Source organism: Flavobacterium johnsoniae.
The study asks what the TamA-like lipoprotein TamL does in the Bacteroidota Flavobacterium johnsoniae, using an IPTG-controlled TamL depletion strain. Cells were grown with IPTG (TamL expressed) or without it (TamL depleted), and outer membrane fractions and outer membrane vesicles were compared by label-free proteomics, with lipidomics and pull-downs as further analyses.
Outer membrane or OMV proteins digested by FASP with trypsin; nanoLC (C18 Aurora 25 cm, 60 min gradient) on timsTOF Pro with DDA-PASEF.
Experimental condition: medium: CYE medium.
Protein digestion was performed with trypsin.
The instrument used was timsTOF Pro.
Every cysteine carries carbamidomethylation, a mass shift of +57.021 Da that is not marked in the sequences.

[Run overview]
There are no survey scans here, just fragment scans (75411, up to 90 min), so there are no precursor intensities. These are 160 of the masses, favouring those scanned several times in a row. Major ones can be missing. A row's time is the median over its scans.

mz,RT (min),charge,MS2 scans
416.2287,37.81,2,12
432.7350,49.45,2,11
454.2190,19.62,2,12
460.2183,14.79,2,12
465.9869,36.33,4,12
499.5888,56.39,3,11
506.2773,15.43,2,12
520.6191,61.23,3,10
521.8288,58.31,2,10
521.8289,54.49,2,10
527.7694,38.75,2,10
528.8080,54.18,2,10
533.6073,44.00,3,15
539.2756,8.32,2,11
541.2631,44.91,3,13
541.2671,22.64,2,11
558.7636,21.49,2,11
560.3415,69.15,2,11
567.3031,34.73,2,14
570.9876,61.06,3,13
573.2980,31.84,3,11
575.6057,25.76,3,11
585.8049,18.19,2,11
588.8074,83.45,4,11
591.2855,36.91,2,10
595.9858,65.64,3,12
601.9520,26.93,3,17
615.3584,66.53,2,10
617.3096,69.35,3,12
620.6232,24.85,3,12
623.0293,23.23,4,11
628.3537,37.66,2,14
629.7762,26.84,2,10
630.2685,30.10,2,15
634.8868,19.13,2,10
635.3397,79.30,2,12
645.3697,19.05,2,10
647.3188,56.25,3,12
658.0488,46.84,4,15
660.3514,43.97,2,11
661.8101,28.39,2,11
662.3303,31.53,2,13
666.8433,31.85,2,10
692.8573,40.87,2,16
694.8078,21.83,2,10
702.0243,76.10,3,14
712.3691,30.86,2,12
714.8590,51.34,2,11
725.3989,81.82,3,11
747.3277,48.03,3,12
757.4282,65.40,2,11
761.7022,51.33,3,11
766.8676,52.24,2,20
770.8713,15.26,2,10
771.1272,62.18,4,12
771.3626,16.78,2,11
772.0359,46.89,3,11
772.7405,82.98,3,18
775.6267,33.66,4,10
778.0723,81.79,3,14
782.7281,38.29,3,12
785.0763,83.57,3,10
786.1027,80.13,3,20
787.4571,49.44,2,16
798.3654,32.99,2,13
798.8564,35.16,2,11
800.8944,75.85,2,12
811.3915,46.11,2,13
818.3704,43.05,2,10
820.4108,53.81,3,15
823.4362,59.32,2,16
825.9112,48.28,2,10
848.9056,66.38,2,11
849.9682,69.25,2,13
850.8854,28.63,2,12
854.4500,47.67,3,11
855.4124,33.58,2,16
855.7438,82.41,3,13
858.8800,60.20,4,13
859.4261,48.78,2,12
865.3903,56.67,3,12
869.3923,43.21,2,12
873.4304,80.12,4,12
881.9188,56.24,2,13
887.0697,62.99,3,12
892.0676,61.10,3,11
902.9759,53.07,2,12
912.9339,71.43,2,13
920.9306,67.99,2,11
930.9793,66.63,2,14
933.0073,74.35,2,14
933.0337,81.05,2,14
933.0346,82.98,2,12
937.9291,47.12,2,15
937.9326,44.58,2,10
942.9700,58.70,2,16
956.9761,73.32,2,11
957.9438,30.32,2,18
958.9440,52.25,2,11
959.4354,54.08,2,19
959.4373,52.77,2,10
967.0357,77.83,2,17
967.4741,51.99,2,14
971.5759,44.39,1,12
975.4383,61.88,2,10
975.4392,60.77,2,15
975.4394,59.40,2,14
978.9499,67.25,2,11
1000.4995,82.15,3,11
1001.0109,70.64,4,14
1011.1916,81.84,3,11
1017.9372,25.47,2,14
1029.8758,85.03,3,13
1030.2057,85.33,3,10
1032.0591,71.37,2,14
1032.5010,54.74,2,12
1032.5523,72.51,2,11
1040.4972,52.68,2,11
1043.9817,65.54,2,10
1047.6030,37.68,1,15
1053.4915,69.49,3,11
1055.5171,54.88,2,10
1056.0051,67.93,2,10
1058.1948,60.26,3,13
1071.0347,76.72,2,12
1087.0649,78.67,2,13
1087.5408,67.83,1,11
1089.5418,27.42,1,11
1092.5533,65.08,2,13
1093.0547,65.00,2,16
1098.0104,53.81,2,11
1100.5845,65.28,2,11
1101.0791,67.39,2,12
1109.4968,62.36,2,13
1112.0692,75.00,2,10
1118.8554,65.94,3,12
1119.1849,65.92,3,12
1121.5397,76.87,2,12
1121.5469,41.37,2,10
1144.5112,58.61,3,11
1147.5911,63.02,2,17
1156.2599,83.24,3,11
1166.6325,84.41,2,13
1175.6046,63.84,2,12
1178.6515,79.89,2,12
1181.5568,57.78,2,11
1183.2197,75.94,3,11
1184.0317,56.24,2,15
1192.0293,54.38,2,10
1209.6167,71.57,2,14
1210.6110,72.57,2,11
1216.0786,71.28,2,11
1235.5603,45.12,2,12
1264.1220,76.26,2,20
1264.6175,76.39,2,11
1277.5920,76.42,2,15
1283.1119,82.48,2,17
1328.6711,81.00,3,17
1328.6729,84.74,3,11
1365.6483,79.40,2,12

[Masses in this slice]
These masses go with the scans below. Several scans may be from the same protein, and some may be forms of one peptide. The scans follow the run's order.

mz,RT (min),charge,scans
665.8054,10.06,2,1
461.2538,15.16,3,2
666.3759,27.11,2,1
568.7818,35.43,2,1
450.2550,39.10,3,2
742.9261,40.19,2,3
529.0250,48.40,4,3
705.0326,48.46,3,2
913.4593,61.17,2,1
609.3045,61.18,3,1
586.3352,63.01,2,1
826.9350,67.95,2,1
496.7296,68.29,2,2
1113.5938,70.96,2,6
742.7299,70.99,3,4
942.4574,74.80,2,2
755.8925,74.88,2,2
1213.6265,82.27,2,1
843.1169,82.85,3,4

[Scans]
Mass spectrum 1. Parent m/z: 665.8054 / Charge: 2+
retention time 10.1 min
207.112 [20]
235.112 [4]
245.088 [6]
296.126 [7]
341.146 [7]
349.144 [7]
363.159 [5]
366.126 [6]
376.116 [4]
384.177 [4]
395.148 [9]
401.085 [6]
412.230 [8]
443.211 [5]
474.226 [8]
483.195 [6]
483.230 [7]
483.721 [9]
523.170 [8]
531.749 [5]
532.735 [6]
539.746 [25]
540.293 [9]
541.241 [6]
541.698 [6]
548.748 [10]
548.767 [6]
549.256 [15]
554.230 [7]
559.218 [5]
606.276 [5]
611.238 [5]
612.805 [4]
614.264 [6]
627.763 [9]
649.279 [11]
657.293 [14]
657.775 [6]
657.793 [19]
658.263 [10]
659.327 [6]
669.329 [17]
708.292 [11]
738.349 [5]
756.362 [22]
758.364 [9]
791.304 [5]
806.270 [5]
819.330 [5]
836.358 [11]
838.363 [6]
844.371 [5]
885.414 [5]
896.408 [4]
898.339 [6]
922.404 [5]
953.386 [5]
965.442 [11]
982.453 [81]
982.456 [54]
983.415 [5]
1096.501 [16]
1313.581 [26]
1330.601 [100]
Fragment ions: 207.112 = a2 | 235.112 = b2 | 341.146 = internal NPE | 349.144 = b3 | 412.230 = y3 | 443.211 = y7^2 | 539.746 = y9-H2O^2 | 540.293 = y4 | 548.748 = y9^2 | 657.293 = parent-NH3^2 | 657.793 = parent-NH3^2 isotope | 669.329 = y5 | 708.292 = internal PESEQH | 738.349 = y6-H2O | 756.362 = y6 | 885.414 = y7 | 965.442 = y8-NH3 | 982.456 = y8 | 1096.501 = y9 | 1330.601 = parent
Best candidate: SFNPESEQHQK
Reliability: confident, 99%
From: GSCFA domain-containing protein (Fjoh_1897, A5FIN8)

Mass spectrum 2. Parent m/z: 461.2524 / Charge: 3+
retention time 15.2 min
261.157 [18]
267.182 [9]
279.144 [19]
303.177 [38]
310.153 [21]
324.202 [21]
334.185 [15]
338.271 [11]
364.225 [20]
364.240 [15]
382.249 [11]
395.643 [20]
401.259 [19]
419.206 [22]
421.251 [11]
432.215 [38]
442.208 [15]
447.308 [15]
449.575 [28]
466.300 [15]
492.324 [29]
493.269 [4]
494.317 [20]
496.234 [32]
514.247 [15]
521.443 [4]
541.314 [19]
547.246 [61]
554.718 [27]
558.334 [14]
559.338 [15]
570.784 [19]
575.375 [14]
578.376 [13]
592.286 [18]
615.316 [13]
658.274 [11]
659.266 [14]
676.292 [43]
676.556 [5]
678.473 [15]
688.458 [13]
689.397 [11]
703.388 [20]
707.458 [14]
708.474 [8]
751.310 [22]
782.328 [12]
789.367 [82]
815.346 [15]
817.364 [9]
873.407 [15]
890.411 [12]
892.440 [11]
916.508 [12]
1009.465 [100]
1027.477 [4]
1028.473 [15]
Fragment ions: 303.177 = y2 | 432.215 = y3 | 492.324 = b4 | 514.247 = y8^2 | 547.246 = y4 | 570.784 = y9^2 | 575.375 = b5-H2O | 658.274 = y5-H2O | 659.266 = y5-NH3 | 676.292 = y5 | 688.458 = b6-H2O | 789.367 = y6 | 873.407 = y7-NH3 | 890.411 = y7 | 1009.465 = y8-H2O | 1027.477 = y8
Best candidate: KIIHTLEDEQR
Reliability: confident, 99%
From: Cell division protein FtsZ (ftsZ, A5FIX1)

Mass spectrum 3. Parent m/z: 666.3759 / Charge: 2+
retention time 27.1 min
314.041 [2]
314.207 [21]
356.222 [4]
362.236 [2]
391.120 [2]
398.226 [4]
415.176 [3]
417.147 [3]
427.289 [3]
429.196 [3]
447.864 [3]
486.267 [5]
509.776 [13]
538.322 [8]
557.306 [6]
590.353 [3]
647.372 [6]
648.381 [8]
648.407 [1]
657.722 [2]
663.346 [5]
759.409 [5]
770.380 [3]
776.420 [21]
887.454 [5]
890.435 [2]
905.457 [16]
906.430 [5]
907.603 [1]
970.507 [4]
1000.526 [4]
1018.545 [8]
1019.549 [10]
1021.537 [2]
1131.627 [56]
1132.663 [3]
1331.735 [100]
Fragment ions: 314.207 = b3 | 362.236 = y3 | 427.289 = b4 | 429.196 = internal IEEG | 509.776 = y9^2 | 538.322 = b5-H2O | 557.306 = y10-H2O^2 | 590.353 = y5 | 647.372 = y6 | 776.420 = y7 | 887.454 = y8-H2O | 905.457 = y8 | 970.507 = b9 | 1000.526 = y9-H2O | 1018.545 = y9 | 1019.549 = y9 isotope | 1131.627 = y10 | 1331.735 = parent
Best candidate: TVLIEEGEVSKK
Reliability: confident, 99%
From: Cyclic nucleotide-binding protein (BKM63_18095, A0A1J7C509)

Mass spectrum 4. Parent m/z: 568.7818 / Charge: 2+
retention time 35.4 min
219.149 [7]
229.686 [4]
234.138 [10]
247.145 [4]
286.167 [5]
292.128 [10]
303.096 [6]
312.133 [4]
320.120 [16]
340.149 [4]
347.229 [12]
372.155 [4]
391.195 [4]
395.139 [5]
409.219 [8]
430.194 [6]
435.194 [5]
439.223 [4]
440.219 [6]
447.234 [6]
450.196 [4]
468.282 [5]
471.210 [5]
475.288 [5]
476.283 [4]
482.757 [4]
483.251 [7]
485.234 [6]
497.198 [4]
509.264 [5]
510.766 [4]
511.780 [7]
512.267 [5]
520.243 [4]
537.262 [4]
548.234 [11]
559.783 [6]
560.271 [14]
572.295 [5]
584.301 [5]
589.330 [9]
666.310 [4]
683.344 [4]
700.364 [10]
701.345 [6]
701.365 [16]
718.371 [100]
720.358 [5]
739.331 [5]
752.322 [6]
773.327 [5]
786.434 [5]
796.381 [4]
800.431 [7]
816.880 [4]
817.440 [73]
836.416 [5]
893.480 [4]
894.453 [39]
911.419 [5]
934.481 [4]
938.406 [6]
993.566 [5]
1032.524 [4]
Fragment ions: 219.149 = internal FV-CO | 247.145 = internal FV | 286.167 = y5-H2O^2 | 292.128 = a3 | 320.120 = b3 | 347.229 = y3 | 409.219 = y7^2 | 475.288 = y4 | 482.757 = y8^2 | 485.234 = internal ENQL | 548.234 = b5 | 559.783 = parent-H2O^2 | 560.271 = parent-NH3^2 | 589.330 = y5 | 700.364 = y6-H2O | 701.345 = y6-NH3 | 718.371 = y6 | 817.440 = y7
Best candidate: DGFVENQLSK
Reliability: confident, 99%
From: GSCFA domain-containing protein (Fjoh_1897, A5FIN8)

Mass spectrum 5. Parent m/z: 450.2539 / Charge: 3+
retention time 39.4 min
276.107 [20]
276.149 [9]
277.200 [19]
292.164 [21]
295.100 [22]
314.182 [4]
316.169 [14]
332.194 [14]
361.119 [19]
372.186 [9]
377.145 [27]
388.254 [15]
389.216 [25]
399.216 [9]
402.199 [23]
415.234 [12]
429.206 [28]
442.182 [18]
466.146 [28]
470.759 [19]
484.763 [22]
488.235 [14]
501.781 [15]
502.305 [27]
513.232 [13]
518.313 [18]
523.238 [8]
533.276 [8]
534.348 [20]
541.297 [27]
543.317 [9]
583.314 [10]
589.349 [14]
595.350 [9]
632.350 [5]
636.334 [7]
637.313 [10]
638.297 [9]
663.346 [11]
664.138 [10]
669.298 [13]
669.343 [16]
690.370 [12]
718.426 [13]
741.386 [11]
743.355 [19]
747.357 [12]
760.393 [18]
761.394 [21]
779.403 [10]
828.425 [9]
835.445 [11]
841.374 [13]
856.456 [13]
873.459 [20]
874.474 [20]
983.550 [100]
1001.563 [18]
Fragment ions: 314.182 = y3-H2O | 316.169 = y6^2 | 332.194 = y3 | 372.186 = y4-NH3 | 389.216 = y4 | 415.234 = b7-H2O^2 | 502.305 = y5 | 718.426 = b6 | 743.355 = y7-NH3 | 760.393 = y7 | 856.456 = y8-NH3 | 873.459 = y8 | 983.550 = y9-H2O | 1001.563 = y9
Best candidate: AIYKLEEIGQGK
Reliability: confident, 99%
From: Leucine--tRNA ligase (leuS, A5FMG2)

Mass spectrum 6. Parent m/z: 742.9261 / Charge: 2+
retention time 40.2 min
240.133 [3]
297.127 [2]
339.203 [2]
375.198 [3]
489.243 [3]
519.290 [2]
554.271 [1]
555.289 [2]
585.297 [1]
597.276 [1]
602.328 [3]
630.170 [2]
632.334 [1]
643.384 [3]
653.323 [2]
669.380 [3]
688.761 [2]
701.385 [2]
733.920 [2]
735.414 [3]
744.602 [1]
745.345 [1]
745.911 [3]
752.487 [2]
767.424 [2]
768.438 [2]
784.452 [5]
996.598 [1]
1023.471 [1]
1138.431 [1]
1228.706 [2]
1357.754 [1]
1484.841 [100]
Fragment ions: 240.133 = b2-NH3 | 339.203 = b3-NH3 | 375.198 = y3 | 489.243 = y4 | 585.297 = y5-NH3 | 602.328 = y5 | 701.385 = y6 | 733.920 = parent-H2O^2 | 767.424 = b7-NH3 | 784.452 = b7 | 996.598 = b9 | 1228.706 = y11 | 1484.841 = parent
Best candidate: KQVDSLIVINNNK
Reliability: probable, 90%
From: Cell division protein FtsZ (ftsZ, A5FIX1)

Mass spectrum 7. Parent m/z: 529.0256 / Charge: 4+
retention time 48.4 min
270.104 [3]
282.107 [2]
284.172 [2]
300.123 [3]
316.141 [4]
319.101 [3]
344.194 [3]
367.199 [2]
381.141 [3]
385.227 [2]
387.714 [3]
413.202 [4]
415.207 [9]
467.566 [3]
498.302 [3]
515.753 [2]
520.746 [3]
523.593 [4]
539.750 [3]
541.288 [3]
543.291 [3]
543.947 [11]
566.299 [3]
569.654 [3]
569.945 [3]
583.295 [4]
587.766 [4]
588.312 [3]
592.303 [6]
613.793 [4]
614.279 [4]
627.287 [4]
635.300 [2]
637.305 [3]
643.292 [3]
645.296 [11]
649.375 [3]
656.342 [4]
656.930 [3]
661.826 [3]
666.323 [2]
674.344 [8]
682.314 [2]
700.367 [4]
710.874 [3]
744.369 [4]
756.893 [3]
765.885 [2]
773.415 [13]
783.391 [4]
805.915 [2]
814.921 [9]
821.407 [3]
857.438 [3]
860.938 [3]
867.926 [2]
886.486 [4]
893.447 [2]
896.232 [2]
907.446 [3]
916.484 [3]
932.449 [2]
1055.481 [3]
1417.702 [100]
Fragment ions: 284.172 = y2 | 385.227 = y3 | 413.202 = internal LSDP | 543.291 = b15^3 | 583.295 = y10-H2O^2 | 592.303 = y10^2 | 645.296 = internal PHCHI | 656.342 = b18^3 | 661.826 = b12-H2O^2 | 674.344 = y6 | 756.893 = y13-H2O^2 | 765.885 = y13^2 | 773.415 = y7 | 805.915 = y14-NH3^2 | 886.486 = y8 | 1417.702 = y12
Best candidate: GLLSDPIPHCHIVSTTTHK
Reliability: confident, 99%
From: Serine hydroxymethyltransferase (glyA, A5FEF4)

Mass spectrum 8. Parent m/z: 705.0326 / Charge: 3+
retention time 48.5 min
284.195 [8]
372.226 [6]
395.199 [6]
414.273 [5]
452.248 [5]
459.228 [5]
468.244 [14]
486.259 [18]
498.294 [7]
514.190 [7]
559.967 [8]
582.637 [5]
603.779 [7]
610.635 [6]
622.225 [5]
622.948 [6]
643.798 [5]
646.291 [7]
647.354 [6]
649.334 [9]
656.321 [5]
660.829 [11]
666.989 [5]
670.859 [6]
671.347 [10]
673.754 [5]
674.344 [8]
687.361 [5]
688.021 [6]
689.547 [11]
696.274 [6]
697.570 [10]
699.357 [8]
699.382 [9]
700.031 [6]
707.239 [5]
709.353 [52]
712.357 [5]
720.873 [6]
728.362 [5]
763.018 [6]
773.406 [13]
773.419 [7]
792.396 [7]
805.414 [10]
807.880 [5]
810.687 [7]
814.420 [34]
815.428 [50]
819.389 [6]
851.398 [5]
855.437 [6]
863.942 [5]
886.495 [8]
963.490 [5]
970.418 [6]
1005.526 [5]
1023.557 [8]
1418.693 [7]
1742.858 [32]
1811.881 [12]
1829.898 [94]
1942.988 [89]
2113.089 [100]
Same neutral mass as scan 7, at another charge and at about the same time. Shared peaks include scan 7's y6, y7 and y8.
Fragment ions: 284.195 = b3 | 468.244 = b5-H2O | 486.259 = b5 | 610.635 = y16^3 | 660.829 = y11^2 | 674.344 = y6 | 699.357 = parent-NH3^3 | 709.353 = y12^2 | 773.419 = y7 | 805.414 = b15-H2O^2 | 814.420 = b15^2 | 886.495 = y8 | 963.490 = y17-NH3^2 | 1023.557 = y9 | 1742.858 = y15 | 1811.881 = b17-H2O | 1829.898 = b17 | 1942.988 = y17 | 2113.089 = parent
Best candidate: GLLSDPIPHCHIVSTTTHK
Reliability: confident, 99%
From: Serine hydroxymethyltransferase (glyA, A5FEF4)

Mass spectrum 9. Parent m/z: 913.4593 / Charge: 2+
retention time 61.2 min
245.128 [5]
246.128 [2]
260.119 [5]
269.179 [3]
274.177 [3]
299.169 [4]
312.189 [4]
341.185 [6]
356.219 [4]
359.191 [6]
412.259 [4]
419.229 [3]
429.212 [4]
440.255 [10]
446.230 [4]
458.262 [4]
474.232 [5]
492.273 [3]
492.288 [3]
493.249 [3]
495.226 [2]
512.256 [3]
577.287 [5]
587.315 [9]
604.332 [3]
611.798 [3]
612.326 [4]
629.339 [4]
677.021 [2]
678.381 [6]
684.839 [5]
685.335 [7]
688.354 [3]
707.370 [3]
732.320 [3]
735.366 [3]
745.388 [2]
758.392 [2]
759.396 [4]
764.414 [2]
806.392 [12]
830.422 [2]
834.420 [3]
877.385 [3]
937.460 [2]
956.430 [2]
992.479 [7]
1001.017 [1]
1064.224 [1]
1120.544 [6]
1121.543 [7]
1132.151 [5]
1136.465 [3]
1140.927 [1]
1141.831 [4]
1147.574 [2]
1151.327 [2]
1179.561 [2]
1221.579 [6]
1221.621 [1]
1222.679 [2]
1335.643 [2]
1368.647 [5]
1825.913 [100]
Fragment ions: 274.177 = a3 | 341.185 = b4-H2O | 359.191 = b4 | 440.255 = b5-H2O | 458.262 = b5 | 492.288 = y4 | 587.315 = b6-H2O | 629.339 = y5 | 684.839 = y12^2 | 685.335 = y12^2 isotope | 688.354 = b7-H2O | 745.388 = b8-H2O | 758.392 = y6 | 806.392 = y15^2 | 834.420 = b9 | 992.479 = y8 | 1120.544 = y10 | 1121.543 = y10 isotope | 1179.561 = b12-H2O | 1221.579 = y11 | 1368.647 = y12 | 1825.913 = parent
Best candidate: TISGVFTGAYAEHPFTK
Reliability: confident, 99%
From: Leucine--tRNA ligase (leuS, A5FMG2)

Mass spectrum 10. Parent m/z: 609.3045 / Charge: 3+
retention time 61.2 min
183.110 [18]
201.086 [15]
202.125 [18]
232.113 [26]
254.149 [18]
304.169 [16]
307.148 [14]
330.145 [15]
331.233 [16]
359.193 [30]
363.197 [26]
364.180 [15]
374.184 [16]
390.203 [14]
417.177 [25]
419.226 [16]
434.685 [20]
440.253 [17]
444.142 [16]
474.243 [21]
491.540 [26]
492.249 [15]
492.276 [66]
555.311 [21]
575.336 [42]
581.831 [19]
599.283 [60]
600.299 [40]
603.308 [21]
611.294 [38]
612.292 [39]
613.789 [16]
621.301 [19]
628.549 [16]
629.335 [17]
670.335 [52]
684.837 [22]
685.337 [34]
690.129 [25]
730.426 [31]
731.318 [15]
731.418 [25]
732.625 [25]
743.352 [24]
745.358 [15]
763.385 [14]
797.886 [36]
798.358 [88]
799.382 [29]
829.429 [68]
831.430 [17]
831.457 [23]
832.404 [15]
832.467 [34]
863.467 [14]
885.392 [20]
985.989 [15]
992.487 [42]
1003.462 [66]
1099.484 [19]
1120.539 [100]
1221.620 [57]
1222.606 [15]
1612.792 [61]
Same neutral mass as scan 9, at another charge and at about the same time. The peaks in common include that scan's b4, y4, y5, y8, y10 and y12^2.
Fragment ions: 359.193 = b4 | 440.253 = b5-H2O | 492.276 = y4 | 603.308 = parent-H2O^3 | 611.294 = y11^2 | 629.335 = y5 | 684.837 = y12^2 | 685.337 = y12^2 isotope | 763.385 = b8 | 797.886 = y15-NH3^2 | 829.429 = y7 | 992.487 = y8 | 1120.539 = y10
Best candidate: TISGVFTGAYAEHPFTK
Reliability: probable, 90%
From: Leucine--tRNA ligase (leuS, A5FMG2)

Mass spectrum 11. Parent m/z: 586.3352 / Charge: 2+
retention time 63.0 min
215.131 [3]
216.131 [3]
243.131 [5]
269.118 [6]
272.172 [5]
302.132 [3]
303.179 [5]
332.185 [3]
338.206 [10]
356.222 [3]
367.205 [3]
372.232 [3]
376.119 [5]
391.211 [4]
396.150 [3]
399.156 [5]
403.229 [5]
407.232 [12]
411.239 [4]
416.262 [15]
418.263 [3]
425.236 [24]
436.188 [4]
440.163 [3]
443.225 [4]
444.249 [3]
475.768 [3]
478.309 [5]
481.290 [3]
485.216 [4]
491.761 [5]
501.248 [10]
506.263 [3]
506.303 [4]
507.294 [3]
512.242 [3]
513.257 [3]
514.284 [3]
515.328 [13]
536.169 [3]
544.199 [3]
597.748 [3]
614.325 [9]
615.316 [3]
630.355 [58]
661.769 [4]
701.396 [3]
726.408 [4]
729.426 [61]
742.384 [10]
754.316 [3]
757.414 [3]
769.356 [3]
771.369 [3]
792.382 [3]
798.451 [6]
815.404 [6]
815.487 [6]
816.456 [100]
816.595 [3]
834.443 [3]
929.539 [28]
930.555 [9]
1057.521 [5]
Fragment ions: 243.131 = b2 | 302.132 = internal SVD | 303.179 = y2 | 338.206 = b3-H2O | 356.222 = b3 | 416.262 = y3 | 425.236 = b4-H2O | 515.328 = y4 | 630.355 = y5 | 729.426 = y6 | 798.451 = y7-H2O | 816.456 = y7 | 929.539 = y8
Best candidate: ELLSVDVIQR
Reliability: confident, 99%
From: GSCFA domain-containing protein (Fjoh_1897, A5FIN8)

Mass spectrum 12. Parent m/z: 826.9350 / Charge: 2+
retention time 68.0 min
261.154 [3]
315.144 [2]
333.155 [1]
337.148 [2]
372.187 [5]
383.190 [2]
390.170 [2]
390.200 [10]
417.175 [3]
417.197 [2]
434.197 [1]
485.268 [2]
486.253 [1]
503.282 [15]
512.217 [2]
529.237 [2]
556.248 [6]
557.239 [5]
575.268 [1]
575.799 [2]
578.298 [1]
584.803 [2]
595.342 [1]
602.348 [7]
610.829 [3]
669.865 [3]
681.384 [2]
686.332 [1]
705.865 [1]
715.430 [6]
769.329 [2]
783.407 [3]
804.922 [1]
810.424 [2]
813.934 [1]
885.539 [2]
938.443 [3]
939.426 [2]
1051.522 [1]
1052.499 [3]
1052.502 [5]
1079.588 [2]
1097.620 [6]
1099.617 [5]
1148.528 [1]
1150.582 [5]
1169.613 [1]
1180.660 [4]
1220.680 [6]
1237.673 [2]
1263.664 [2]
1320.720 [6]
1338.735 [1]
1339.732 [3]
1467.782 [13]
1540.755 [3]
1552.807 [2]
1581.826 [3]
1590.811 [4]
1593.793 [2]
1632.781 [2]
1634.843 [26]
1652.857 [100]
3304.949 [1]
Fragment ions: none
Best candidate: none found

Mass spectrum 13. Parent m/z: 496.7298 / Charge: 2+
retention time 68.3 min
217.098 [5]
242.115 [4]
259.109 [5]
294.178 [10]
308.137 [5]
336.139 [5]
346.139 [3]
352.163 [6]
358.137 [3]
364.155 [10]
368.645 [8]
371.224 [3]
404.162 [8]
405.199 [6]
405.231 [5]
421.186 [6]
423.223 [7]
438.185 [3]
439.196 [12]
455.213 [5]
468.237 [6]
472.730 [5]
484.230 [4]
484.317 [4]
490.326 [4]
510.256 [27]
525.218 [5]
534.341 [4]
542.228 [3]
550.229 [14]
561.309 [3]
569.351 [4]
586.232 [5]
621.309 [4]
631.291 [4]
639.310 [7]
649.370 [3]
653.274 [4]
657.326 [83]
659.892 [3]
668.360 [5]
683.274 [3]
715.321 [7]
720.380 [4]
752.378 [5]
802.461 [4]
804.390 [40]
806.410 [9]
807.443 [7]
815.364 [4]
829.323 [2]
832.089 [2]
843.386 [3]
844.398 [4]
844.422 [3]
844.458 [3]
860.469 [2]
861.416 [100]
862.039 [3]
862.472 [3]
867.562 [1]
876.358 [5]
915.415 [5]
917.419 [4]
Fragment ions: 294.178 = y2 | 308.137 = a3 | 336.139 = b3 | 352.163 = internal GFF | 423.223 = y3 | 439.196 = internal GFFS | 510.256 = y4 | 639.310 = y5-H2O | 657.326 = y5 | 804.390 = y6 | 844.398 = y7-NH3 | 861.416 = y7
Best candidate: MGFFSEFK
Reliability: confident, 99%
From: Large-conductance mechanosensitive channel (mscL, A5FKC3)

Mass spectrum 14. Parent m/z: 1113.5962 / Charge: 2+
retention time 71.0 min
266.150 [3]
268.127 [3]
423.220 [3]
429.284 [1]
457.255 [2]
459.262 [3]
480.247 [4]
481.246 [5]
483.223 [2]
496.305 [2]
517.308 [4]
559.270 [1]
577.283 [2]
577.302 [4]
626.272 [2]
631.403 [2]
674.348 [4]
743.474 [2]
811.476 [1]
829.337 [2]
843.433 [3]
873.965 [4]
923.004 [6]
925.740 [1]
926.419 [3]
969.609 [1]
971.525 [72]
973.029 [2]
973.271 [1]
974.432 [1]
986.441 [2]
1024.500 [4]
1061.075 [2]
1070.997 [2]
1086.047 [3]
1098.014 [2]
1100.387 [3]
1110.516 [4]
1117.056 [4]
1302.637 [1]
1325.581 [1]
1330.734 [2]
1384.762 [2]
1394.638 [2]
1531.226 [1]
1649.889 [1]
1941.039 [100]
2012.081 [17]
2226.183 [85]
Fragment ions: 266.150 = internal APP | 268.127 = b3-H2O | 480.247 = b5 | 517.308 = y4 | 577.302 = b6 | 674.348 = b7 | 743.474 = y6 | 873.965 = y16^2 | 1384.762 = y12 | 1649.889 = y15 | 1941.039 = y18 | 2012.081 = y19 | 2226.183 = parent
Best candidate: DVAPPPPPAGPTQEELLTQIR
Reliability: probable, 90%
From: Large-conductance mechanosensitive channel (mscL, A5FKC3)

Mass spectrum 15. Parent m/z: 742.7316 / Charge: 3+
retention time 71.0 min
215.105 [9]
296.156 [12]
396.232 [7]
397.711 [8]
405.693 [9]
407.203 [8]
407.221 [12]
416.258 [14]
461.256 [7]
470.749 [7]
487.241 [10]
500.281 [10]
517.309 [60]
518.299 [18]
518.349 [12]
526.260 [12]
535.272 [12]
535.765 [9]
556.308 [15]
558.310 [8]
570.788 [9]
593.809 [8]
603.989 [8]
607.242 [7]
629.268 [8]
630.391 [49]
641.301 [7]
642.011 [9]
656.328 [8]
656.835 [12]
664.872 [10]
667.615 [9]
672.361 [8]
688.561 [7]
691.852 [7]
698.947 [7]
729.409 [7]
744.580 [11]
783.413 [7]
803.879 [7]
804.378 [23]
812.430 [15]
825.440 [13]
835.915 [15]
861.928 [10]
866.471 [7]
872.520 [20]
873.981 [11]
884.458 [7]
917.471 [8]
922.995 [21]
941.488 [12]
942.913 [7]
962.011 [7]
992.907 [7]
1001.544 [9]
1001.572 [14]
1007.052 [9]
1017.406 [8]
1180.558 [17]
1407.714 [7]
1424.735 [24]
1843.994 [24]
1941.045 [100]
Same neutral mass as scan 14, at another charge and at about the same time. Recurring here: that scan's y4, y16^2 and y18.
Fragment ions: 215.105 = b2 | 416.258 = y3 | 500.281 = y4-NH3 | 517.309 = y4 | 556.308 = y9-H2O^2 | 630.391 = y5 | 656.328 = b7-H2O | 825.440 = y15^2 | 872.520 = y7 | 873.981 = y16^2 | 962.011 = y18-H2O^2 | 1001.572 = y8 | 1843.994 = y17 | 1941.045 = y18
Best candidate: DVAPPPPPAGPTQEELLTQIR
Reliability: confident, 99%
From: Large-conductance mechanosensitive channel (mscL, A5FKC3)

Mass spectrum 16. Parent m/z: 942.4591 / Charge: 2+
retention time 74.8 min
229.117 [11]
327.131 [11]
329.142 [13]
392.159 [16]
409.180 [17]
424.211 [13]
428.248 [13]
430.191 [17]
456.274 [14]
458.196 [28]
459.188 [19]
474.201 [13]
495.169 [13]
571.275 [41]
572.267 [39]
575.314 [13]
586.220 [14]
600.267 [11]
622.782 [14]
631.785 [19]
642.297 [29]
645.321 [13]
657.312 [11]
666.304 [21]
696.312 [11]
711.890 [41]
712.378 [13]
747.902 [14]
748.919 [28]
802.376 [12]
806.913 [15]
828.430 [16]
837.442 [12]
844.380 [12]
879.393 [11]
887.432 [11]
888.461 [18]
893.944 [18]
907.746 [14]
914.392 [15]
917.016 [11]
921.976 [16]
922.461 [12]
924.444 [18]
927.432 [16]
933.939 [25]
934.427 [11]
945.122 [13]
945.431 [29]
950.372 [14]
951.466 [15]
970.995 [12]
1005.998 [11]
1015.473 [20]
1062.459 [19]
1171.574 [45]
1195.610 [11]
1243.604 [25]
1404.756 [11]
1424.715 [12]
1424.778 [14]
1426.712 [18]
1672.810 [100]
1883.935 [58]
Fragment ions: none
Best candidate: unknown

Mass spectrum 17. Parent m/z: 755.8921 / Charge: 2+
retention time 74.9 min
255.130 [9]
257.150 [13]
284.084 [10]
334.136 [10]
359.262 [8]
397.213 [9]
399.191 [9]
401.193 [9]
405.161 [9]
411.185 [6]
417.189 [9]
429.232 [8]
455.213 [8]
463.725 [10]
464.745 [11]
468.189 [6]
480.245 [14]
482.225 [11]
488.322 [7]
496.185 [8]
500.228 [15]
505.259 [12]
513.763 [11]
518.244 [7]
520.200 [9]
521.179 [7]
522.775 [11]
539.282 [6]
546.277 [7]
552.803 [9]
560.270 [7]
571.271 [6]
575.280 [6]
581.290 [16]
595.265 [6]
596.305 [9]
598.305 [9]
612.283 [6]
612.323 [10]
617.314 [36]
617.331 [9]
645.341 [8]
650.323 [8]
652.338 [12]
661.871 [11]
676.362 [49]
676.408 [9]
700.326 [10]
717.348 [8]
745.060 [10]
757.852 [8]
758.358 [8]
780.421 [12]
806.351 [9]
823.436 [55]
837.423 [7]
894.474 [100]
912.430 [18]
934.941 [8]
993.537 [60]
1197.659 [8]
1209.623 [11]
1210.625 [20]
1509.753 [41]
Fragment ions: 429.232 = internal ISEV | 480.245 = y4 | 500.228 = b5-H2O | 518.244 = b5 | 596.305 = y11-H2O^2 | 617.314 = b6 | 676.362 = y6 | 823.436 = y7 | 894.474 = y8 | 993.537 = y9 | 1209.623 = y11
Best candidate: TSISEVAFPVFDAK
Reliability: probable, 90%
From: Leucine--tRNA ligase (leuS, A5FMG2)

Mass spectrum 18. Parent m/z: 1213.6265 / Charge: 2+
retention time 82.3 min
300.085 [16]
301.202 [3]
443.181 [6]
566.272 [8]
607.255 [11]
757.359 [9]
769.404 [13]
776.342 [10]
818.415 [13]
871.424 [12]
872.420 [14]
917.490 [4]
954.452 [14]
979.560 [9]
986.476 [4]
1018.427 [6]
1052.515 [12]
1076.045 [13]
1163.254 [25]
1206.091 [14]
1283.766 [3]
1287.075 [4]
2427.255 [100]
Fragment ions: 769.404 = y14^2 | 776.342 = b7 | 818.415 = y6 | 917.490 = y7 | 986.476 = b9
Best candidate: YLPTEDGLPPLGNAAVWAWDIK
Reliability: possible, 60%
From: Leucine--tRNA ligase (leuS, A5FMG2), if the peptide is right

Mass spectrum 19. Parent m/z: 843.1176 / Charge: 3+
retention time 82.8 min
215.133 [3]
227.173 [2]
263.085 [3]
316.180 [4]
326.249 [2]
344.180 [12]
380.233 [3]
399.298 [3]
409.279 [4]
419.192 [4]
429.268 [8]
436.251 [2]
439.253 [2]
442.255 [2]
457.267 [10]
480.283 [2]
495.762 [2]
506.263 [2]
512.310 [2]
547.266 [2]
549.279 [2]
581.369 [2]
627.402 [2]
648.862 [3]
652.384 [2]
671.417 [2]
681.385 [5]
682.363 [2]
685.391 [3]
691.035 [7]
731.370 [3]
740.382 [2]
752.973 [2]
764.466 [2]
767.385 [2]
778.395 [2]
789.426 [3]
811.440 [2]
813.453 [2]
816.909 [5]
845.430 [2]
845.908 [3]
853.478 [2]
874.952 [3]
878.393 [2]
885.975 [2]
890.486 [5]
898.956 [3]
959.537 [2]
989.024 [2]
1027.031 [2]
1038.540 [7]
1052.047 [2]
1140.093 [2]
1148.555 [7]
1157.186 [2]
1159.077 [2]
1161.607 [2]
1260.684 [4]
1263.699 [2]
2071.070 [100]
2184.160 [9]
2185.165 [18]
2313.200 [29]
Fragment ions: 344.180 = b3 | 419.192 = y3 | 429.268 = a4 | 439.253 = b4-H2O | 457.267 = b4 | 816.909 = y14^2 | 890.486 = y7 | 1027.031 = y18-H2O^2 | 1148.555 = y9 | 2071.070 = y18 | 2184.160 = y19 | 2185.165 = y19 isotope | 2313.200 = y20
Best candidate: TIELPLDLTAAQIEEIVMKDER
Reliability: probable, 90%
From: Leucine--tRNA ligase (leuS, A5FMG2)

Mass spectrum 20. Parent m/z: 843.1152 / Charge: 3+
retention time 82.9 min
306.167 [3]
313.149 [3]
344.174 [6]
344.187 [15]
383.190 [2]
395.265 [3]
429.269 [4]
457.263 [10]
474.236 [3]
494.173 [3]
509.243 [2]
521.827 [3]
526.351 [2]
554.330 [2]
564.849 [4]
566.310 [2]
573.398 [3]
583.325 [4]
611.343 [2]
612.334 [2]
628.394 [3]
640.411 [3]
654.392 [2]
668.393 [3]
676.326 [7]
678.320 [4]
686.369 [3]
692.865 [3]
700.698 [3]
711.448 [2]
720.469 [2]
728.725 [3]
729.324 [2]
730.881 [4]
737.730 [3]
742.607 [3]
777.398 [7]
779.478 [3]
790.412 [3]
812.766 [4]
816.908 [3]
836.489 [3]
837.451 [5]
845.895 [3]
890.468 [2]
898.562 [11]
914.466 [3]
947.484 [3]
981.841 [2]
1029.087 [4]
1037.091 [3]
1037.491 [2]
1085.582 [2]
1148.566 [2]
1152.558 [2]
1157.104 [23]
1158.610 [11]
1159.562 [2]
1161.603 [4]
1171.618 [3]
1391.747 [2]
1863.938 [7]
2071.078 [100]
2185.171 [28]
The same precursor as scan 19 and at about the same time. The peaks in common include that scan's b3, b4, y7, y9, y14^2 and y18.
Fragment ions: 344.187 = b3 | 429.269 = a4 | 457.263 = b4 | 474.236 = internal VMKD | 611.343 = internal PLDLTA | 678.320 = y5 | 728.725 = y19^3 | 730.881 = y12^2 | 777.398 = y6 | 816.908 = y14^2 | 837.451 = parent-NH3^3 | 890.468 = y7 | 1148.566 = y9 | 1157.104 = y20^2 | 2071.078 = y18
Best candidate: TIELPLDLTAAQIEEIVMKDER
Reliability: probable, 90%
From: Leucine--tRNA ligase (leuS, A5FMG2)

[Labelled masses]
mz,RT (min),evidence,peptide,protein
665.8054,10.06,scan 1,SFNPESEQHQK,GSCFA domain-containing protein (A5FIN8)
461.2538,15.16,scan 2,KIIHTLEDEQR,ftsZ
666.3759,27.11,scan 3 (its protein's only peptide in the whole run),TVLIEEGEVSKK,Cyclic nucleotide-binding protein (A0A1J7C509) (rests on one peptide)
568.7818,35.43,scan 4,DGFVENQLSK,GSCFA domain-containing protein (A5FIN8)
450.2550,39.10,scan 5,AIYKLEEIGQGK,leuS
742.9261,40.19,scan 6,KQVDSLIVINNNK,ftsZ
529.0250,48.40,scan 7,GLLSDPIPHCHIVSTTTHK,glyA
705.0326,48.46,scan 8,GLLSDPIPHCHIVSTTTHK,glyA
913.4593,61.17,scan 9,TISGVFTGAYAEHPFTK,leuS
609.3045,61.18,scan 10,TISGVFTGAYAEHPFTK,leuS
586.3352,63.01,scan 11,ELLSVDVIQR,GSCFA domain-containing protein (A5FIN8)
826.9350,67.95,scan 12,unassigned,-
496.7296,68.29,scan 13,MGFFSEFK,mscL
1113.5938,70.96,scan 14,DVAPPPPPAGPTQEELLTQIR,mscL
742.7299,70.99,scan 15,DVAPPPPPAGPTQEELLTQIR,mscL
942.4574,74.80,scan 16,unassigned,-
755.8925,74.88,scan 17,TSISEVAFPVFDAK,leuS
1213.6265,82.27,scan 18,YLPTEDGLPPLGNAAVWAWDIK (uncertain),"leuS, if the peptide is right"
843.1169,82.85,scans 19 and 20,TIELPLDLTAAQIEEIVMKDER,leuS

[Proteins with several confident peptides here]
- Scans 1, 4 and 11: 3 peptides of GSCFA domain-containing protein (Fjoh_1897, A5FIN8). These scans cover residues 154-163, 193-202 and 288-298 of its 319 residues.
- Scans 2 and 6: 2 peptides of Cell division protein FtsZ (ftsZ, A5FIX1). These scans cover residues 165-177 and 340-350 of its 660 residues.
- Scans 5, 9, 10, 17, 19 and 20: 4 peptides of Leucine--tRNA ligase (leuS, A5FMG2). These scans cover residues 368-384, 470-481, 875-888 and 908-929 of its 954 residues. Scan 18 may belong here too.
- Scans 13, 14 and 15: 2 peptides of Large-conductance mechanosensitive channel (mscL, A5FKC3). These scans cover residues 1-8 and 100-120 of its 126 residues.